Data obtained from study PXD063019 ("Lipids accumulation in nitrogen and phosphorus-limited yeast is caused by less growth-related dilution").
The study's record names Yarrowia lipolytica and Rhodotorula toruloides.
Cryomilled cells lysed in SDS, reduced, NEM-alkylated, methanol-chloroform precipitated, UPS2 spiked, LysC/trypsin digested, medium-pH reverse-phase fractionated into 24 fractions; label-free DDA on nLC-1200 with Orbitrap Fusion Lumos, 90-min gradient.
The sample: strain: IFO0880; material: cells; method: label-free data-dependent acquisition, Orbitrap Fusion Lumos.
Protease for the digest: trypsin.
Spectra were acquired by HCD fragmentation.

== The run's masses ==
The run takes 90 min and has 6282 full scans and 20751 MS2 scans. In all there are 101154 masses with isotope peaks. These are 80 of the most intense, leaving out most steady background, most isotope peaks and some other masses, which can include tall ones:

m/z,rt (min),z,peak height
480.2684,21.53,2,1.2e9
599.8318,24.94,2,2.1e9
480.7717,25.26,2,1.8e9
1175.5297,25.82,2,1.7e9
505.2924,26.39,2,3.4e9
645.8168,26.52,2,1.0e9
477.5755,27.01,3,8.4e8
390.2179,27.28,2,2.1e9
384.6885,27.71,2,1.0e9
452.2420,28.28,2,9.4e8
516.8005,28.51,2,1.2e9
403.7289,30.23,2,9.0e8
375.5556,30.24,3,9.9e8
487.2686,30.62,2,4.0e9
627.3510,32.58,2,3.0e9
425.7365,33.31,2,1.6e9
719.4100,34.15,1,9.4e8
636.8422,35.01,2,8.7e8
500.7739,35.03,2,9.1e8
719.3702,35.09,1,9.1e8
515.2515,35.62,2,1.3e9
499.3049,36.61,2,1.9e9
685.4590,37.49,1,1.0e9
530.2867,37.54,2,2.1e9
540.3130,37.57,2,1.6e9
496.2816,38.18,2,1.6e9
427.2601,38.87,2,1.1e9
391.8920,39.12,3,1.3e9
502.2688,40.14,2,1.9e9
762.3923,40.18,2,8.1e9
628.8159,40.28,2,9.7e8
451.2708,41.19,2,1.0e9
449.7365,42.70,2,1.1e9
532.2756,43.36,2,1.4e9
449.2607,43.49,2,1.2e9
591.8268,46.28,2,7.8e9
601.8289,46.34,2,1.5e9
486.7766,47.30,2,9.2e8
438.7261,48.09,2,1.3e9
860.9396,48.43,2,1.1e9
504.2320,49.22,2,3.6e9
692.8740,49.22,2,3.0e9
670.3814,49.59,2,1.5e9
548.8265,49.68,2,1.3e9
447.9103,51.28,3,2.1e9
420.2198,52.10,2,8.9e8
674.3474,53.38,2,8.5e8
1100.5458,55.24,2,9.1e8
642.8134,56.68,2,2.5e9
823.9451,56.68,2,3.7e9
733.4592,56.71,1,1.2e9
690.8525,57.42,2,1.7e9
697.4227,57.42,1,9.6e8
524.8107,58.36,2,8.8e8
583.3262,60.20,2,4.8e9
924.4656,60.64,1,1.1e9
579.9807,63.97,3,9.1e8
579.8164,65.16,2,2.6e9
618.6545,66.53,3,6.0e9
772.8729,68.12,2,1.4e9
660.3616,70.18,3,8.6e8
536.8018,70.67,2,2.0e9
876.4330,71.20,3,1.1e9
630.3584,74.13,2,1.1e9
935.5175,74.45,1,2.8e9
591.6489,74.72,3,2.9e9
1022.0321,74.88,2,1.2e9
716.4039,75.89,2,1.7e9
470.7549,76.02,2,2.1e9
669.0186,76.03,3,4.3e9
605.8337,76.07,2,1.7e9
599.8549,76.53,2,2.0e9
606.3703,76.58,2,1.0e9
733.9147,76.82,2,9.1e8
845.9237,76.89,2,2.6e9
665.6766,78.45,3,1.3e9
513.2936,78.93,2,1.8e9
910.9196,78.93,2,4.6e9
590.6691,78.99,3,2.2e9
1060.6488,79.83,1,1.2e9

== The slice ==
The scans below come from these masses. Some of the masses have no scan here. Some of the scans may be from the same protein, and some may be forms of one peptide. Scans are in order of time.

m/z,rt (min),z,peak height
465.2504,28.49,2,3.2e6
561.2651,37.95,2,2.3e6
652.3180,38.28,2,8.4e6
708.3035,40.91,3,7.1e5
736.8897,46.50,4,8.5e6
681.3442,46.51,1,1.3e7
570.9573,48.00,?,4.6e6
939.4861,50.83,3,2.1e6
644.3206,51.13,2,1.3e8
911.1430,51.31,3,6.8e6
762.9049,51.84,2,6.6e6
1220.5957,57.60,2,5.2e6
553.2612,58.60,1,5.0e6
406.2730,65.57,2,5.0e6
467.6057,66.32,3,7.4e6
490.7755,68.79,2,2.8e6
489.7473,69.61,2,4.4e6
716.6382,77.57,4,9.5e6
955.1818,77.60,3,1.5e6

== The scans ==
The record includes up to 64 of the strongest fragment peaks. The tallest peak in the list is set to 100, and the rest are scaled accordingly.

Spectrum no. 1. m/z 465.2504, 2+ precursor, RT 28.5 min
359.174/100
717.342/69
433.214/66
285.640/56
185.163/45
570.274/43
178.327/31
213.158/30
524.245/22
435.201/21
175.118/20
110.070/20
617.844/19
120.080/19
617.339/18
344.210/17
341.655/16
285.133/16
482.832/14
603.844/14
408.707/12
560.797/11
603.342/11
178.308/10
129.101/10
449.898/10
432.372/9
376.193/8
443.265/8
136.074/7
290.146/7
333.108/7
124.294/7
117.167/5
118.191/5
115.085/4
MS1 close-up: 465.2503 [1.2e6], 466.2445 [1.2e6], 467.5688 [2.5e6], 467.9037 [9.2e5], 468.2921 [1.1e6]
Annotated peaks: 359.17 y6 2+, 717.34 y6, 433.21 y4, 285.64 y5 2+, 185.16 a2, 570.27 y5, 213.16 b2, 175.12 y1, 110.07 imm. H, 120.08 imm. F, 285.13 int(FH), 408.71 y7 2+, 376.19 y3
Top hit: LVFHGSNR [very strong, 99%]
From: RHTO0S28e00452g1_1 (RHTO0S_28e00452g, A0A061BNK2)

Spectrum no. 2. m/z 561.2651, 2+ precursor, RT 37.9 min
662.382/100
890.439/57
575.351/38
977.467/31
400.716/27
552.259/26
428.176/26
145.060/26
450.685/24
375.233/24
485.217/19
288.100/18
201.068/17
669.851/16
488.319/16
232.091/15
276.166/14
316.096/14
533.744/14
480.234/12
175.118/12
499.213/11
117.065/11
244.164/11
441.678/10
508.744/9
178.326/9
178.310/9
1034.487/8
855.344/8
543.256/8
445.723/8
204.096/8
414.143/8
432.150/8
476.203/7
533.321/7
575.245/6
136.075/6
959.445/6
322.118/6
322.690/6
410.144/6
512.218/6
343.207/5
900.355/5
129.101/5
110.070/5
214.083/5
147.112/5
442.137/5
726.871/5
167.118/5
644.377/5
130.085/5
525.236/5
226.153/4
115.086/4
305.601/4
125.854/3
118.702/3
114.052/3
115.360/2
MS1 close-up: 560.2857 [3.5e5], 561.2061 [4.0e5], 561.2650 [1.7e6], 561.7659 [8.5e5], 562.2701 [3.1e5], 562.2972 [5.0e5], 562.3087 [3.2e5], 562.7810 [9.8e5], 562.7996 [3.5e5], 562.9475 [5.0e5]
Annotated peaks: 662.38 y6, 890.44 y7, 575.35 y5, 977.47 y8, 552.26 precursor-H2O 2+, 145.06 b2, 375.23 y3, 288.10 int(SC[+125.0477]-CO), 488.32 y4, 232.09 b3, 276.17 y2, 316.10 int(SC[+125.0477]), 480.23 y8-H2O 2+, 175.12 y1, 117.07 a2, 508.74 y9-H2O 2+, 1034.49 y9, 445.72 y7 2+, 204.10 a3, 959.45 y8-H2O, 322.69 y6-H2O 2+, 214.08 b3-H2O, 442.14 b4-H2O, 644.38 y6-H2O
Top hit: SGSC[+125.0477]SSLVTR [very strong, 99%]
From: RHTO0S09e03026g1_1 (RHTO0S_09e03026g, A0A061B4D5)

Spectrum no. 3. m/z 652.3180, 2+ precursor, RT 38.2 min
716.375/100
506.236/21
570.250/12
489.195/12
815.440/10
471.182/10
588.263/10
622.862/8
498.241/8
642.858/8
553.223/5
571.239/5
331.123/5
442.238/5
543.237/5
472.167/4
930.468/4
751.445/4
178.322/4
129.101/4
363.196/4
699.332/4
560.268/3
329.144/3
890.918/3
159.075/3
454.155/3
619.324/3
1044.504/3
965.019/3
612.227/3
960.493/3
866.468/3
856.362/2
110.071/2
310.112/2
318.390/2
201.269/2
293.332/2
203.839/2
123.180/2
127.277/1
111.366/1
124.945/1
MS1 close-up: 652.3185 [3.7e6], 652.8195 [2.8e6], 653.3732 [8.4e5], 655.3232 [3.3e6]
Annotated peaks: 716.38 y6, 506.24 y4, 570.25 b6-H2O, 489.20 b5, 815.44 y7, 471.18 b5-H2O, 588.26 b6, 571.24 b6-NH3, 331.12 int(TND), 442.24 y4-CH4SO, 472.17 b5-NH3, 930.47 y8, 751.45 y7-CH4SO, 560.27 a6, 329.14 int(NDV), 159.08 b2, 619.32 y5, 1044.50 y9, 866.47 y8-CH4SO
Top hit: TGTNDVPLPSM[+15.9949]R [very strong, 99%]
From: Branchpoint-bridging protein (FGENESH: predicted gene_3.493, A0A0K3CG57)

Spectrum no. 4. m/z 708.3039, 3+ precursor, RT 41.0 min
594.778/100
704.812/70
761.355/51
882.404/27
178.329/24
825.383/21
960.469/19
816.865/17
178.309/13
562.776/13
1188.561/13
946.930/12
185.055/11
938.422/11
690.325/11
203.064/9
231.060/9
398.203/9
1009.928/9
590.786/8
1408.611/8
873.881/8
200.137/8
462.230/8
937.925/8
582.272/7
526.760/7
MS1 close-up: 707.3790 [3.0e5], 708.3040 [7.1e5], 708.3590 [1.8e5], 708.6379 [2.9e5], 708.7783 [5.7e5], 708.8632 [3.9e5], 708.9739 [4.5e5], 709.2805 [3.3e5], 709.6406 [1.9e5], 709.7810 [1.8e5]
Annotated peaks: 704.81 y11 2+, 761.36 y12 2+, 882.40 y14 2+, 825.38 y13 2+, 816.87 y13-NH3 2+, 946.93 y15 2+, 938.42 y15-NH3 2+, 203.06 a2, 231.06 b2, 590.79 y10 2+, 1408.61 y11, 873.88 y14-NH3 2+, 937.93 y15-H2O 2+, 582.27 y10-NH3 2+, 526.76 y9 2+
Top hit: DDENQIC[+125.0477]QNC[+125.0477]GGVGHRK [strong, 90%]
From: Branchpoint-bridging protein (FGENESH: predicted gene_3.493, A0A0K3CG57)

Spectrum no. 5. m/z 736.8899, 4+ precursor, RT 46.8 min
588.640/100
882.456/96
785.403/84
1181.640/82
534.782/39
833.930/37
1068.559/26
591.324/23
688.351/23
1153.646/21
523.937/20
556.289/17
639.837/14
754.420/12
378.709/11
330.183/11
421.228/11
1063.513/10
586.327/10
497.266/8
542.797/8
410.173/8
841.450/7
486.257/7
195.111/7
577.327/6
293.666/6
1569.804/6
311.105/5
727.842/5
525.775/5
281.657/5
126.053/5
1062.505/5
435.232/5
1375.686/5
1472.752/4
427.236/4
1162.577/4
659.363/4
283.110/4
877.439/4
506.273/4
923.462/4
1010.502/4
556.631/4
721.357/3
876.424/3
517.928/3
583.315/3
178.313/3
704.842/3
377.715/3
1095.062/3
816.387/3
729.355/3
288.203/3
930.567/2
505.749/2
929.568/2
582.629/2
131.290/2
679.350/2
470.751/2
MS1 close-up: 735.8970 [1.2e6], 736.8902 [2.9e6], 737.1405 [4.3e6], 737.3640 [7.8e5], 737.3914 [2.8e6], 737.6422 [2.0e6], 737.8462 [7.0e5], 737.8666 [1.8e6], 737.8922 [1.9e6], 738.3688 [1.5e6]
Annotated peaks: 588.64 y18 3+, 882.46 y18 2+, 785.40 y16 2+, 1181.64 b13, 534.78 b12 2+, 833.93 y17 2+, 1068.56 b12, 591.32 b13 2+, 688.35 y14 2+, 1153.65 a13, 523.94 y16 3+, 556.29 y17 3+, 754.42 y7, 378.71 b8 2+, 330.18 b7 2+, 421.23 y8 2+, 586.33 y5, 497.27 b11-H2O 2+, 841.45 y8, 195.11 int(PP), 293.67 y5 2+, 1569.80 y16, 525.78 b12-H2O 2+, 281.66 b6 2+, 1375.69 y14, 1472.75 y15, 427.24 b9 2+, 659.36 b7, 506.27 b11 2+, 923.46 b10-NH3, 1010.50 y10-NH3, 377.72 y7 2+, 1095.06 y23 2+, 505.75 y10-NH3 2+, 679.35 y14-H2O 2+, 470.75 b10 2+
Top hit: GRGPPPPPPSAGLPPPPPPPGADSPAPGERK [very strong, 99%]
From: Branchpoint-bridging protein (FGENESH: predicted gene_3.493, A0A0K3CG57)

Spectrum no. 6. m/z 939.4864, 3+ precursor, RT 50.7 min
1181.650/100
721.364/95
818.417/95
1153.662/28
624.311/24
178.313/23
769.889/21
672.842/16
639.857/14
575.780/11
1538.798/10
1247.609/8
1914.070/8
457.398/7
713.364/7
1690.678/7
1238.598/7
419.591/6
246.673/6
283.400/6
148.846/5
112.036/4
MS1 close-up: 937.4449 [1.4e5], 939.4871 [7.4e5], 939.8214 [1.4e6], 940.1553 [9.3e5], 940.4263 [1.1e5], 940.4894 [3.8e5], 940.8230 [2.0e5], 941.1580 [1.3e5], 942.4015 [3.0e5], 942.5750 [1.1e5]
Against scan 5, this peptide measures about 128.09 Da lighter. The peaks in common include that scan's b13. Shifted by that mass, divided by the ion's charge: scan 5's y8 to 713.36 (y7 here), y14 to 1247.61 (y13 here), y14 2+ to 624.31 (y13 2+ here), y16 2+ to 721.36 (y15 2+ here), y17 2+ to 769.89 (y16 2+ here).
Annotated peaks: 1181.65 b13, 721.36 y15 2+, 818.42 y17 2+, 1153.66 a13, 624.31 y13 2+, 769.89 y16 2+, 672.84 y14 2+, 639.86 b14 2+, 575.78 y12 2+, 1247.61 y13, 713.36 y7
Top hit: GRGPPPPPPSAGLPPPPPPPGADSPAPGER [weak, 60%]
From: Branchpoint-bridging protein (FGENESH: predicted gene_3.493, A0A0K3CG57), if the peptide is right

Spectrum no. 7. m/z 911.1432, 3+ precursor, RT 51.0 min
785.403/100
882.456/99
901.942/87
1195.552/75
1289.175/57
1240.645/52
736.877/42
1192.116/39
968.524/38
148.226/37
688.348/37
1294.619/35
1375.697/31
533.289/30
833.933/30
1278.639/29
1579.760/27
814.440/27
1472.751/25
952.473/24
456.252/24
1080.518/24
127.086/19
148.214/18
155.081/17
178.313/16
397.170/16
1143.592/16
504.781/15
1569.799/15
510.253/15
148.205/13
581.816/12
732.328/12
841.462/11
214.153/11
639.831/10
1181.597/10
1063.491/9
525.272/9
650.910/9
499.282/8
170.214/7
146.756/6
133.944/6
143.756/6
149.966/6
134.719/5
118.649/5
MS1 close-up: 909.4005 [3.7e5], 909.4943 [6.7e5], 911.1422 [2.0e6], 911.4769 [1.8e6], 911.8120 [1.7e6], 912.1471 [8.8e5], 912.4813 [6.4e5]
Relative to scan 5, this peptide measures about 213.12 Da lighter. Recurring here: scan 5's y8, y14, y14 2+, y15, y16, y16 2+, y17 2+ and y18 2+. Shifted by that mass: scan 5's b13 to 968.52 (b11 here).
Annotated peaks: 785.40 y16 2+, 882.46 y18 2+, 1289.18 y27 2+, 1240.65 y26 2+, 736.88 y15 2+, 1192.12 y25 2+, 968.52 b11, 688.35 y14 2+, 1375.70 y14, 833.93 y17 2+, 1278.64 y13, 1472.75 y15, 127.09 a2, 155.08 b2, 1143.59 y24 2+, 1569.80 y16, 841.46 y8, 639.83 y13 2+, 1181.60 y12, 525.27 b6-H2O
Top hit: GPPPPPPSAGLPPPPPPPGADSPAPGERK [strong, 90%]
From: Branchpoint-bridging protein (FGENESH: predicted gene_3.493, A0A0K3CG57)

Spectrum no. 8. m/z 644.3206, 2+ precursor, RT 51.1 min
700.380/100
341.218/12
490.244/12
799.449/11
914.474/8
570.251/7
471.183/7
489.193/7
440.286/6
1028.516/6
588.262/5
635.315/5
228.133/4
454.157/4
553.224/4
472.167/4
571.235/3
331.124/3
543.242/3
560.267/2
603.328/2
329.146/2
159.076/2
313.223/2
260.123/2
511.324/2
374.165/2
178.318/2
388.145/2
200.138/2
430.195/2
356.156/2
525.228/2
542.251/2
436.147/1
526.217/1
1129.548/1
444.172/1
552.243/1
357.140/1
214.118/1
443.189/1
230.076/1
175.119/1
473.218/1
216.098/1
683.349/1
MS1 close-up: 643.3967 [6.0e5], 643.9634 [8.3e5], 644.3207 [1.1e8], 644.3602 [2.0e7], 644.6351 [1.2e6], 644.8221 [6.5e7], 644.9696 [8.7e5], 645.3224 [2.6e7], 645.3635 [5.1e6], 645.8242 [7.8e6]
Against scan 3, this peptide measures about 15.99 Da lighter. Recurring here: scan 3's b2, b5 and b6. Moved by the same mass: that scan's y4 to 490.24, y5 to 603.33, y6 to 700.38, y7 to 799.45, y8 to 914.47.
Annotated peaks: 700.38 y6, 490.24 y4, 799.45 y7, 914.47 y8, 570.25 b6-H2O, 471.18 b5-H2O, 489.19 b5, 1028.52 y9, 588.26 b6, 635.32 precursor-H2O 2+, 472.17 b5-NH3, 571.24 b6-NH3, 331.12 int(TND), 560.27 a6, 603.33 y5, 329.15 int(NDV), 159.08 b2, 260.12 b3, 374.17 b4, 388.15 int(GTND), 430.20 int(TNDV), 356.16 b4-H2O, 357.14 b4-NH3, 230.08 int(ND), 175.12 y1, 473.22 y4-NH3, 216.10 int(TN), 683.35 y6-NH3
Top hit: TGTNDVPLPSMR [very strong, 99%]
From: Branchpoint-bridging protein (FGENESH: predicted gene_3.493, A0A0K3CG57)

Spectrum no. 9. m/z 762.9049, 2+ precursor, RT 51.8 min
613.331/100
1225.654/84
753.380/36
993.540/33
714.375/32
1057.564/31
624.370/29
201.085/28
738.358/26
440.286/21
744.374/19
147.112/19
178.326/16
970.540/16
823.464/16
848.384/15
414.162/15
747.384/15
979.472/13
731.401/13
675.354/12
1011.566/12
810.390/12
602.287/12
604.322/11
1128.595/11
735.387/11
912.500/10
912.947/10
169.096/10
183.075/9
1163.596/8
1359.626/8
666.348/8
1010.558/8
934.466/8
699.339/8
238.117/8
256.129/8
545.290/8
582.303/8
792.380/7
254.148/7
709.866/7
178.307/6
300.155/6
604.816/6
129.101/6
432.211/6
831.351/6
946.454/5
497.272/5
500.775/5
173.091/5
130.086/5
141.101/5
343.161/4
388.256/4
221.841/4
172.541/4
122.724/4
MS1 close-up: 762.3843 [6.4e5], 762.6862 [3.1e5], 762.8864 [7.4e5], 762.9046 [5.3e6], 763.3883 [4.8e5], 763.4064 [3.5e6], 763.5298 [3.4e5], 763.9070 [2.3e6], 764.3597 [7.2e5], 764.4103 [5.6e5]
Annotated peaks: 613.33 y12 2+, 1225.65 y12, 1057.56 y10, 624.37 y6, 201.09 b2, 440.29 y4, 147.11 y1, 970.54 y9, 823.46 y8, 602.29 int(PASFAQ), 604.32 y12-H2O 2+, 1128.60 y11, 169.10 int(PA), 183.08 b2-H2O, 238.12 int(PAS-H2O), 256.13 int(PAS), 300.16 b3, 604.82 y12-NH3 2+, 129.10 y1-H2O, 173.09 a2, 130.09 y1-NH3, 141.10 int(PA-CO)
Top hit: EAVPASFAQPSPPVK [very strong, 99%]
From: Uncharacterized protein (FGENESH: predicted gene_2.483, A0A0K3C995)

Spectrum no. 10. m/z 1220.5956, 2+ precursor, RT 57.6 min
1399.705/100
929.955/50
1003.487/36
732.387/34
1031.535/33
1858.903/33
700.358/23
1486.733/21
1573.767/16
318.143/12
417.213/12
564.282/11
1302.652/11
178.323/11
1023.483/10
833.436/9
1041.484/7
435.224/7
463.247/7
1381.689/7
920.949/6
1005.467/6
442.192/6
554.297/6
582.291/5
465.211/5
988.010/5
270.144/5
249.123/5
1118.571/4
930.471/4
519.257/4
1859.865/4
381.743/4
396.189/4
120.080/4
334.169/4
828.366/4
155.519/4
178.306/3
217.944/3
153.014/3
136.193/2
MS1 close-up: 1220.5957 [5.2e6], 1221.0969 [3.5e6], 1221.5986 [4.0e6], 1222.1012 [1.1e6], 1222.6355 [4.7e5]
Annotated peaks: 1399.71 y14, 929.96 y19 2+, 1003.49 y20 2+, 732.39 y7, 1031.54 y10, 1858.90 y19, 700.36 y14 2+, 1486.73 y15, 1573.77 y16, 318.14 b3-H2O, 417.21 b4-H2O, 564.28 b5-H2O, 1302.65 y13, 1023.48 b10-H2O, 833.44 y8, 1041.48 b10, 435.22 b4, 463.25 y4, 1381.69 y14-H2O, 920.95 y19-H2O 2+, 554.30 a5, 582.29 b5, 270.14 int(PTA), 249.12 b2, 1118.57 y11, 120.08 imm. F
Top hit: FTSVFPSTSSPPSSPTTPTASQTK [very strong, 99%]
From: BY PROTMAP: gi|472581915|gb|EMS19623.1| kinesin family member 20/23 [Rhodosporidium toruloides NP11] gi|647394960|emb|CDR36196.1| RHTO0S01e16358g1_1 [Rhodosporidium toruloides] (FGENESH: predicted gene_1.748, A0A0K3C8F1)

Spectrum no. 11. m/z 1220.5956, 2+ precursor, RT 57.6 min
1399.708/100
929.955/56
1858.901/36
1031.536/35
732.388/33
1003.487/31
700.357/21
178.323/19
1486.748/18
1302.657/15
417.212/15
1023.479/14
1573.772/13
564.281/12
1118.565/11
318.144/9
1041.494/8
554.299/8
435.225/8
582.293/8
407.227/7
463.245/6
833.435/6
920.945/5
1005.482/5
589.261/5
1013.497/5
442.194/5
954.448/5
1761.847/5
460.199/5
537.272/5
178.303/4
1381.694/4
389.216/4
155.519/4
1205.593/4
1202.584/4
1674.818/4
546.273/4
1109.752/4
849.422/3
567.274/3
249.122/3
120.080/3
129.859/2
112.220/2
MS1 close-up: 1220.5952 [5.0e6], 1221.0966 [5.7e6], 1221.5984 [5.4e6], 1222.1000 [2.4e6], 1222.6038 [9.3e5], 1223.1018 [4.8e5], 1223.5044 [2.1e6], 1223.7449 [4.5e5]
The same precursor as scan 10 and at about the same time. The peaks in common include that scan's y13, y14, y14 2+, y15, y16, y19, y19 2+ and y20 2+.
Annotated peaks: 1399.71 y14, 929.96 y19 2+, 1858.90 y19, 1031.54 y10, 732.39 y7, 1003.49 y20 2+, 700.36 y14 2+, 1486.75 y15, 1302.66 y13, 417.21 b4-H2O, 1023.48 b10-H2O, 1573.77 y16, 564.28 b5-H2O, 1118.57 y11, 318.14 b3-H2O, 1041.49 b10, 554.30 a5, 435.23 b4, 582.29 b5, 407.23 a4, 463.25 y4, 833.44 y8, 920.95 y19-H2O 2+, 1013.50 a10, 954.45 b9, 1761.85 y18, 1381.69 y14-H2O, 1205.59 y12, 1674.82 y17, 849.42 b8-H2O, 567.27 int(PPSSPT), 249.12 b2, 120.08 imm. F
Top hit: FTSVFPSTSSPPSSPTTPTASQTK [very strong, 99%]
From: BY PROTMAP: gi|472581915|gb|EMS19623.1| kinesin family member 20/23 [Rhodosporidium toruloides NP11] gi|647394960|emb|CDR36196.1| RHTO0S01e16358g1_1 [Rhodosporidium toruloides] (FGENESH: predicted gene_1.748, A0A0K3C8F1)

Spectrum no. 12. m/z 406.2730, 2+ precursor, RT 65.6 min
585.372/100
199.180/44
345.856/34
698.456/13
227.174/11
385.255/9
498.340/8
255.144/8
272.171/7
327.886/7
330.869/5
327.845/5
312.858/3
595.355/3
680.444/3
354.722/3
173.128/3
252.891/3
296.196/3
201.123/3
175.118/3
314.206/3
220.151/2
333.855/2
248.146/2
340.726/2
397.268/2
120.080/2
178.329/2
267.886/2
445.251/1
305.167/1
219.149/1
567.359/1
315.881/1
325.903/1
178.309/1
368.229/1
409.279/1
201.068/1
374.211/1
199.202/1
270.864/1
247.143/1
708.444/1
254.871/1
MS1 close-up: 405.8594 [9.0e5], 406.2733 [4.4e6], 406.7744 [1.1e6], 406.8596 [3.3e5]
Annotated peaks: 585.37 y5, 199.18 a2, 698.46 y6, 227.17 b2, 385.26 y3, 498.34 y4, 255.14 y2-NH3, 272.17 y2, 680.44 y6-H2O, 173.13 int(LS-CO), 296.20 b3-H2O, 201.12 int(LS), 175.12 y1, 314.21 b3, 340.73 y6-H2O 2+, 397.27 precursor-H2O 2+, 567.36 y5-H2O, 368.23 y3-NH3, 409.28 b4-H2O
Top hit: LLSLLPR [very strong, 99%]
From: Phenylalanine ammonia lyase (FGENESH: predicted gene_1.66, A0A0K3C6W7)

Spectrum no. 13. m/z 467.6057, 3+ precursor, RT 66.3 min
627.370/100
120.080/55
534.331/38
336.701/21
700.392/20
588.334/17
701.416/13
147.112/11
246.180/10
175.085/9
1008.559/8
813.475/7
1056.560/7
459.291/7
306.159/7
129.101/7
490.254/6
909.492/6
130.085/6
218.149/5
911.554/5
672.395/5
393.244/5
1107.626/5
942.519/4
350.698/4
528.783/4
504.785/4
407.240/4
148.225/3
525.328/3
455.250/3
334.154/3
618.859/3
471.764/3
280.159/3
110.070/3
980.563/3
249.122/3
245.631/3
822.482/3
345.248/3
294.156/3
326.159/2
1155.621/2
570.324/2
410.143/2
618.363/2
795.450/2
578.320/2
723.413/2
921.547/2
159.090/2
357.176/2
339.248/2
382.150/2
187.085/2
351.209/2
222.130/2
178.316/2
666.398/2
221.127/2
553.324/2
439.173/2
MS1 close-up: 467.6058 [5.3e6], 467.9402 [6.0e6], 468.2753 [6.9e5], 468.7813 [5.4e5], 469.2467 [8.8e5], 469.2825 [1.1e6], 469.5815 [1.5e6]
Annotated peaks: 627.37 y10 2+, 120.08 imm. F, 534.33 y9 2+, 700.39 b5, 588.33 y5, 701.42 y6, 147.11 y1, 246.18 y2, 813.48 b6, 1056.56 b8, 459.29 y4, 306.16 a2, 129.10 y1-H2O, 490.25 b3, 130.09 y1-NH3, 911.55 y8, 672.40 a5, 942.52 b7, 350.70 b5 2+, 528.78 b8 2+, 407.24 b6 2+, 525.33 y9-H2O 2+, 334.15 b2, 618.86 y10-H2O 2+ M+1, 471.76 b7 2+, 245.63 b3 2+, 345.25 y3, 294.16 b4 2+, 1155.62 b9, 570.32 y5-H2O, 618.36 y10-H2O 2+, 578.32 b9 2+, 159.09 imm. W, 357.18 int(LEN), 351.21 y6 2+, 553.32 int(WRPI)
Top hit: FWRPILENVVK [very strong, 99%]
From: RHTO0S09e03026g1_1 (RHTO0S_09e03026g, A0A061B4D5)

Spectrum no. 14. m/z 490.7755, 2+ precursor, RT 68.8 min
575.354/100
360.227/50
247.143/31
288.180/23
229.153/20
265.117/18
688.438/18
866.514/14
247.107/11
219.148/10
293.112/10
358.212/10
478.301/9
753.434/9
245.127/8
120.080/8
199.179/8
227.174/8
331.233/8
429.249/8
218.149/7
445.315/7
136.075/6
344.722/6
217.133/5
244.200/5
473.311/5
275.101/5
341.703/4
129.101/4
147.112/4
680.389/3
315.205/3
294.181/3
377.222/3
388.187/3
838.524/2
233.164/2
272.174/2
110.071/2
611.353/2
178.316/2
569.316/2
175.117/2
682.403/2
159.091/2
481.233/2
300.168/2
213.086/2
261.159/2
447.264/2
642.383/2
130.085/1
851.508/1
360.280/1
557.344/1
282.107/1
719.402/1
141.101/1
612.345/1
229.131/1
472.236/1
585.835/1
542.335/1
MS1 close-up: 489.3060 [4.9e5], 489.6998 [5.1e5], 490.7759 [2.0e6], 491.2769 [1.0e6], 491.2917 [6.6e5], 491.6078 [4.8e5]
Annotated peaks: 575.35 y5, 288.18 y5 2+, 265.12 a2, 688.44 y6, 293.11 b2, 358.21 int(LPF), 478.30 y4, 245.13 int(PF), 120.08 imm. F, 331.23 y3, 429.25 int(PFLA), 218.15 y2, 136.08 imm. Y, 344.72 y6 2+, 217.13 int(PF-CO), 275.10 b2-H2O, 129.10 y1-H2O, 147.11 y1, 388.19 b3-H2O, 233.16 int(FL-CO), 261.16 int(FL), 130.09 y1-NH3, 851.51 y7
Top hit: EYLPFLAK [very strong, 99%]
From: Alpha/Beta hydrolase fold (FGENESH: predicted gene_1.489, A0A0K3C726)

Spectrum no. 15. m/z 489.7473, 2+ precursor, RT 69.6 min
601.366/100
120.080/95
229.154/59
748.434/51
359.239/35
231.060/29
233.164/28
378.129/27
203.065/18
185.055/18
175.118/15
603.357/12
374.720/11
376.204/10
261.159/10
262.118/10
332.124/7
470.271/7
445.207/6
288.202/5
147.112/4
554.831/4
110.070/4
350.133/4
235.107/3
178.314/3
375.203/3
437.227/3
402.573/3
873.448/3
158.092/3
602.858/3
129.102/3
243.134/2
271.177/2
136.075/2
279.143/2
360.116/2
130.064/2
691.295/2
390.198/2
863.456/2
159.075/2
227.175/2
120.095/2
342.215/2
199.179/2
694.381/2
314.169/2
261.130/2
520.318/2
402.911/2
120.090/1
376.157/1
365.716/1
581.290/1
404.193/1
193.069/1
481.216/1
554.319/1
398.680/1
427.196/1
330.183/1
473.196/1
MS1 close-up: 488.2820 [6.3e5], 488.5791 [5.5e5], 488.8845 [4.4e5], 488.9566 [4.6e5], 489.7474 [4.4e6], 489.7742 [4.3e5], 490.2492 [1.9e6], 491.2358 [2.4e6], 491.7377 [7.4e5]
Annotated peaks: 601.37 y5, 120.08 imm. F, 748.43 y6, 359.24 y3, 231.06 b2, 233.16 int(FL-CO), 378.13 b3, 203.07 a2, 175.12 y1, 374.72 y6 2+, 261.16 int(FL), 470.27 y4-H2O, 288.20 y2, 350.13 a3, 158.09 y1-NH3, 243.13 int(LE), 271.18 y2-NH3, 360.12 b3-H2O, 691.30 b6, 390.20 int(FLE), 863.46 y7, 342.22 y3-NH3, 314.17 int(LEA), 365.72 y6-H2O 2+
Top hit: DDFLEALR [very strong, 99%]
From: RHTO0S09e03026g1_1 (RHTO0S_09e03026g, A0A061B4D5)

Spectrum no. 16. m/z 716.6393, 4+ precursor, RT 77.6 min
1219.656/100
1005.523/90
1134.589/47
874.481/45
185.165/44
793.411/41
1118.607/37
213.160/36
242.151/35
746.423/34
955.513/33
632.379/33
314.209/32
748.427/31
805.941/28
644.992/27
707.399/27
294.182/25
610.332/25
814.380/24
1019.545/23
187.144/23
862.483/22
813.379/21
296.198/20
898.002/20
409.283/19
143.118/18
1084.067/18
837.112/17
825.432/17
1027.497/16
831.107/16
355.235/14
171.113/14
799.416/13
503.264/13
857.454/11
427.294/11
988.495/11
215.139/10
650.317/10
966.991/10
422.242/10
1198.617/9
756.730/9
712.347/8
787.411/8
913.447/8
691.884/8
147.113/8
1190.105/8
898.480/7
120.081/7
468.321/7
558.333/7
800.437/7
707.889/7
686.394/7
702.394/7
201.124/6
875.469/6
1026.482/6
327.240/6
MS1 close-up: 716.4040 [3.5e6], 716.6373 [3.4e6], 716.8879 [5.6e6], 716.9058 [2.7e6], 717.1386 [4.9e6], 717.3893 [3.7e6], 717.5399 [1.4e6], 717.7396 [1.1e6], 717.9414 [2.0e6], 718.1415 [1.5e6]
Annotated peaks: 1134.59 y20 2+, 242.15 b3, 955.51 y17 2+, 748.43 y13 2+, 805.94 y14 2+, 1019.55 y18 2+, 862.48 y15 2+, 898.00 y16 2+, 143.12 a2, 1084.07 y19 2+, 837.11 y22 3+, 355.24 b4, 171.11 b2, 799.42 y21 3+, 1198.62 y21 2+, 756.73 y20 3+, 691.88 y12 2+, 147.11 y1, 1190.11 y21-NH3 2+, 898.48 y24 3+, 468.32 b5, 702.39 y6, 201.12 y2-NH3, 327.24 a4
Top hit: AVALLQTEQDALDLRPENALALHYAK [very strong, 99%]
From: RHTO0S09e03026g1_1 (RHTO0S_09e03026g, A0A061B4D5)
Looks chimeric with: IVTIMQNPLQFK, charge 2, m/z 716.40; its peaks: 213.16 b2, 294.18 y2, 314.21 b3, 422.24 y3, 427.29 b4, 558.33 b5, 632.38 y5, 686.39 b6, 746.42 y6, 800.44 b7, 874.48 y7, 1005.52 y8, 1118.61 y9, 1219.66 y10

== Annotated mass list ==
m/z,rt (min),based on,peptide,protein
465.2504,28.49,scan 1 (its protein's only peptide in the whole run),LVFHGSNR,RHTO0S28e00452g1_1 (A0A061BNK2) (rests on one peptide)
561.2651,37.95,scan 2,SGSC[+125.0477]SSLVTR,RHTO0S09e03026g1_1 (A0A061B4D5)
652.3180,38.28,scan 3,TGTNDVPLPSM[+15.9949]R,Branchpoint-bridging protein (A0A0K3CG57)
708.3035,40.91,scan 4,DDENQIC[+125.0477]QNC[+125.0477]GGVGHRK,Branchpoint-bridging protein (A0A0K3CG57)
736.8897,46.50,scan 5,GRGPPPPPPSAGLPPPPPPPGADSPAPGERK,Branchpoint-bridging protein (A0A0K3CG57)
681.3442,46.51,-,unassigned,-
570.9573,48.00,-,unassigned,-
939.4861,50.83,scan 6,GRGPPPPPPSAGLPPPPPPPGADSPAPGER (uncertain),"Branchpoint-bridging protein (A0A0K3CG57), if the peptide is right"
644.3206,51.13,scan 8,TGTNDVPLPSMR,Branchpoint-bridging protein (A0A0K3CG57)
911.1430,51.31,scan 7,GPPPPPPSAGLPPPPPPPGADSPAPGERK,Branchpoint-bridging protein (A0A0K3CG57)
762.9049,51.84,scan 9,EAVPASFAQPSPPVK,Uncharacterized protein (A0A0K3C995)
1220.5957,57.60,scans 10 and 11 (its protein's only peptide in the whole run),FTSVFPSTSSPPSSPTTPTASQTK,BY PROTMAP: gi|472581915|gb|EMS19623.1| kinesin family member 20/23 [Rhodosporidium toruloides NP11] gi|647394960|emb|CDR36196.1| RHTO0S01e16358g1_1 [Rhodosporidium toruloides] (A0A0K3C8F1) (rests on one peptide)
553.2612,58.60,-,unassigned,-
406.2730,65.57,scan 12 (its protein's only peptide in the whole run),LLSLLPR,Phenylalanine ammonia lyase (A0A0K3C6W7) (rests on one peptide)
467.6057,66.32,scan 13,FWRPILENVVK,RHTO0S09e03026g1_1 (A0A061B4D5)
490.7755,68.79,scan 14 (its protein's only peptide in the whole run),EYLPFLAK,Alpha/Beta hydrolase fold (A0A0K3C726) (rests on one peptide)
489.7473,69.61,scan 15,DDFLEALR,RHTO0S09e03026g1_1 (A0A061B4D5)
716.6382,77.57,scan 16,AVALLQTEQDALDLRPENALALHYAK,RHTO0S09e03026g1_1 (A0A061B4D5)
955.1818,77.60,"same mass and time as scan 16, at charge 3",AVALLQTEQDALDLRPENALALHYAK,RHTO0S09e03026g1_1 (A0A061B4D5)

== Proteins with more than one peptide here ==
- Scans 2, 13, 15 and 16: 4 peptides of RHTO0S09e03026g1_1 (RHTO0S_09e03026g, A0A061B4D5). These scans cover residues 75-82, 122-147, 217-226 and 481-491 of its 495 residues.
- Scans 3, 4, 5, 7 and 8: 4 peptides of Branchpoint-bridging protein (FGENESH: predicted gene_3.493, A0A0K3CG57). These scans cover residues 14-25, 120-150 and 382-398 of its 1061 residues. Scan 6 may belong here too.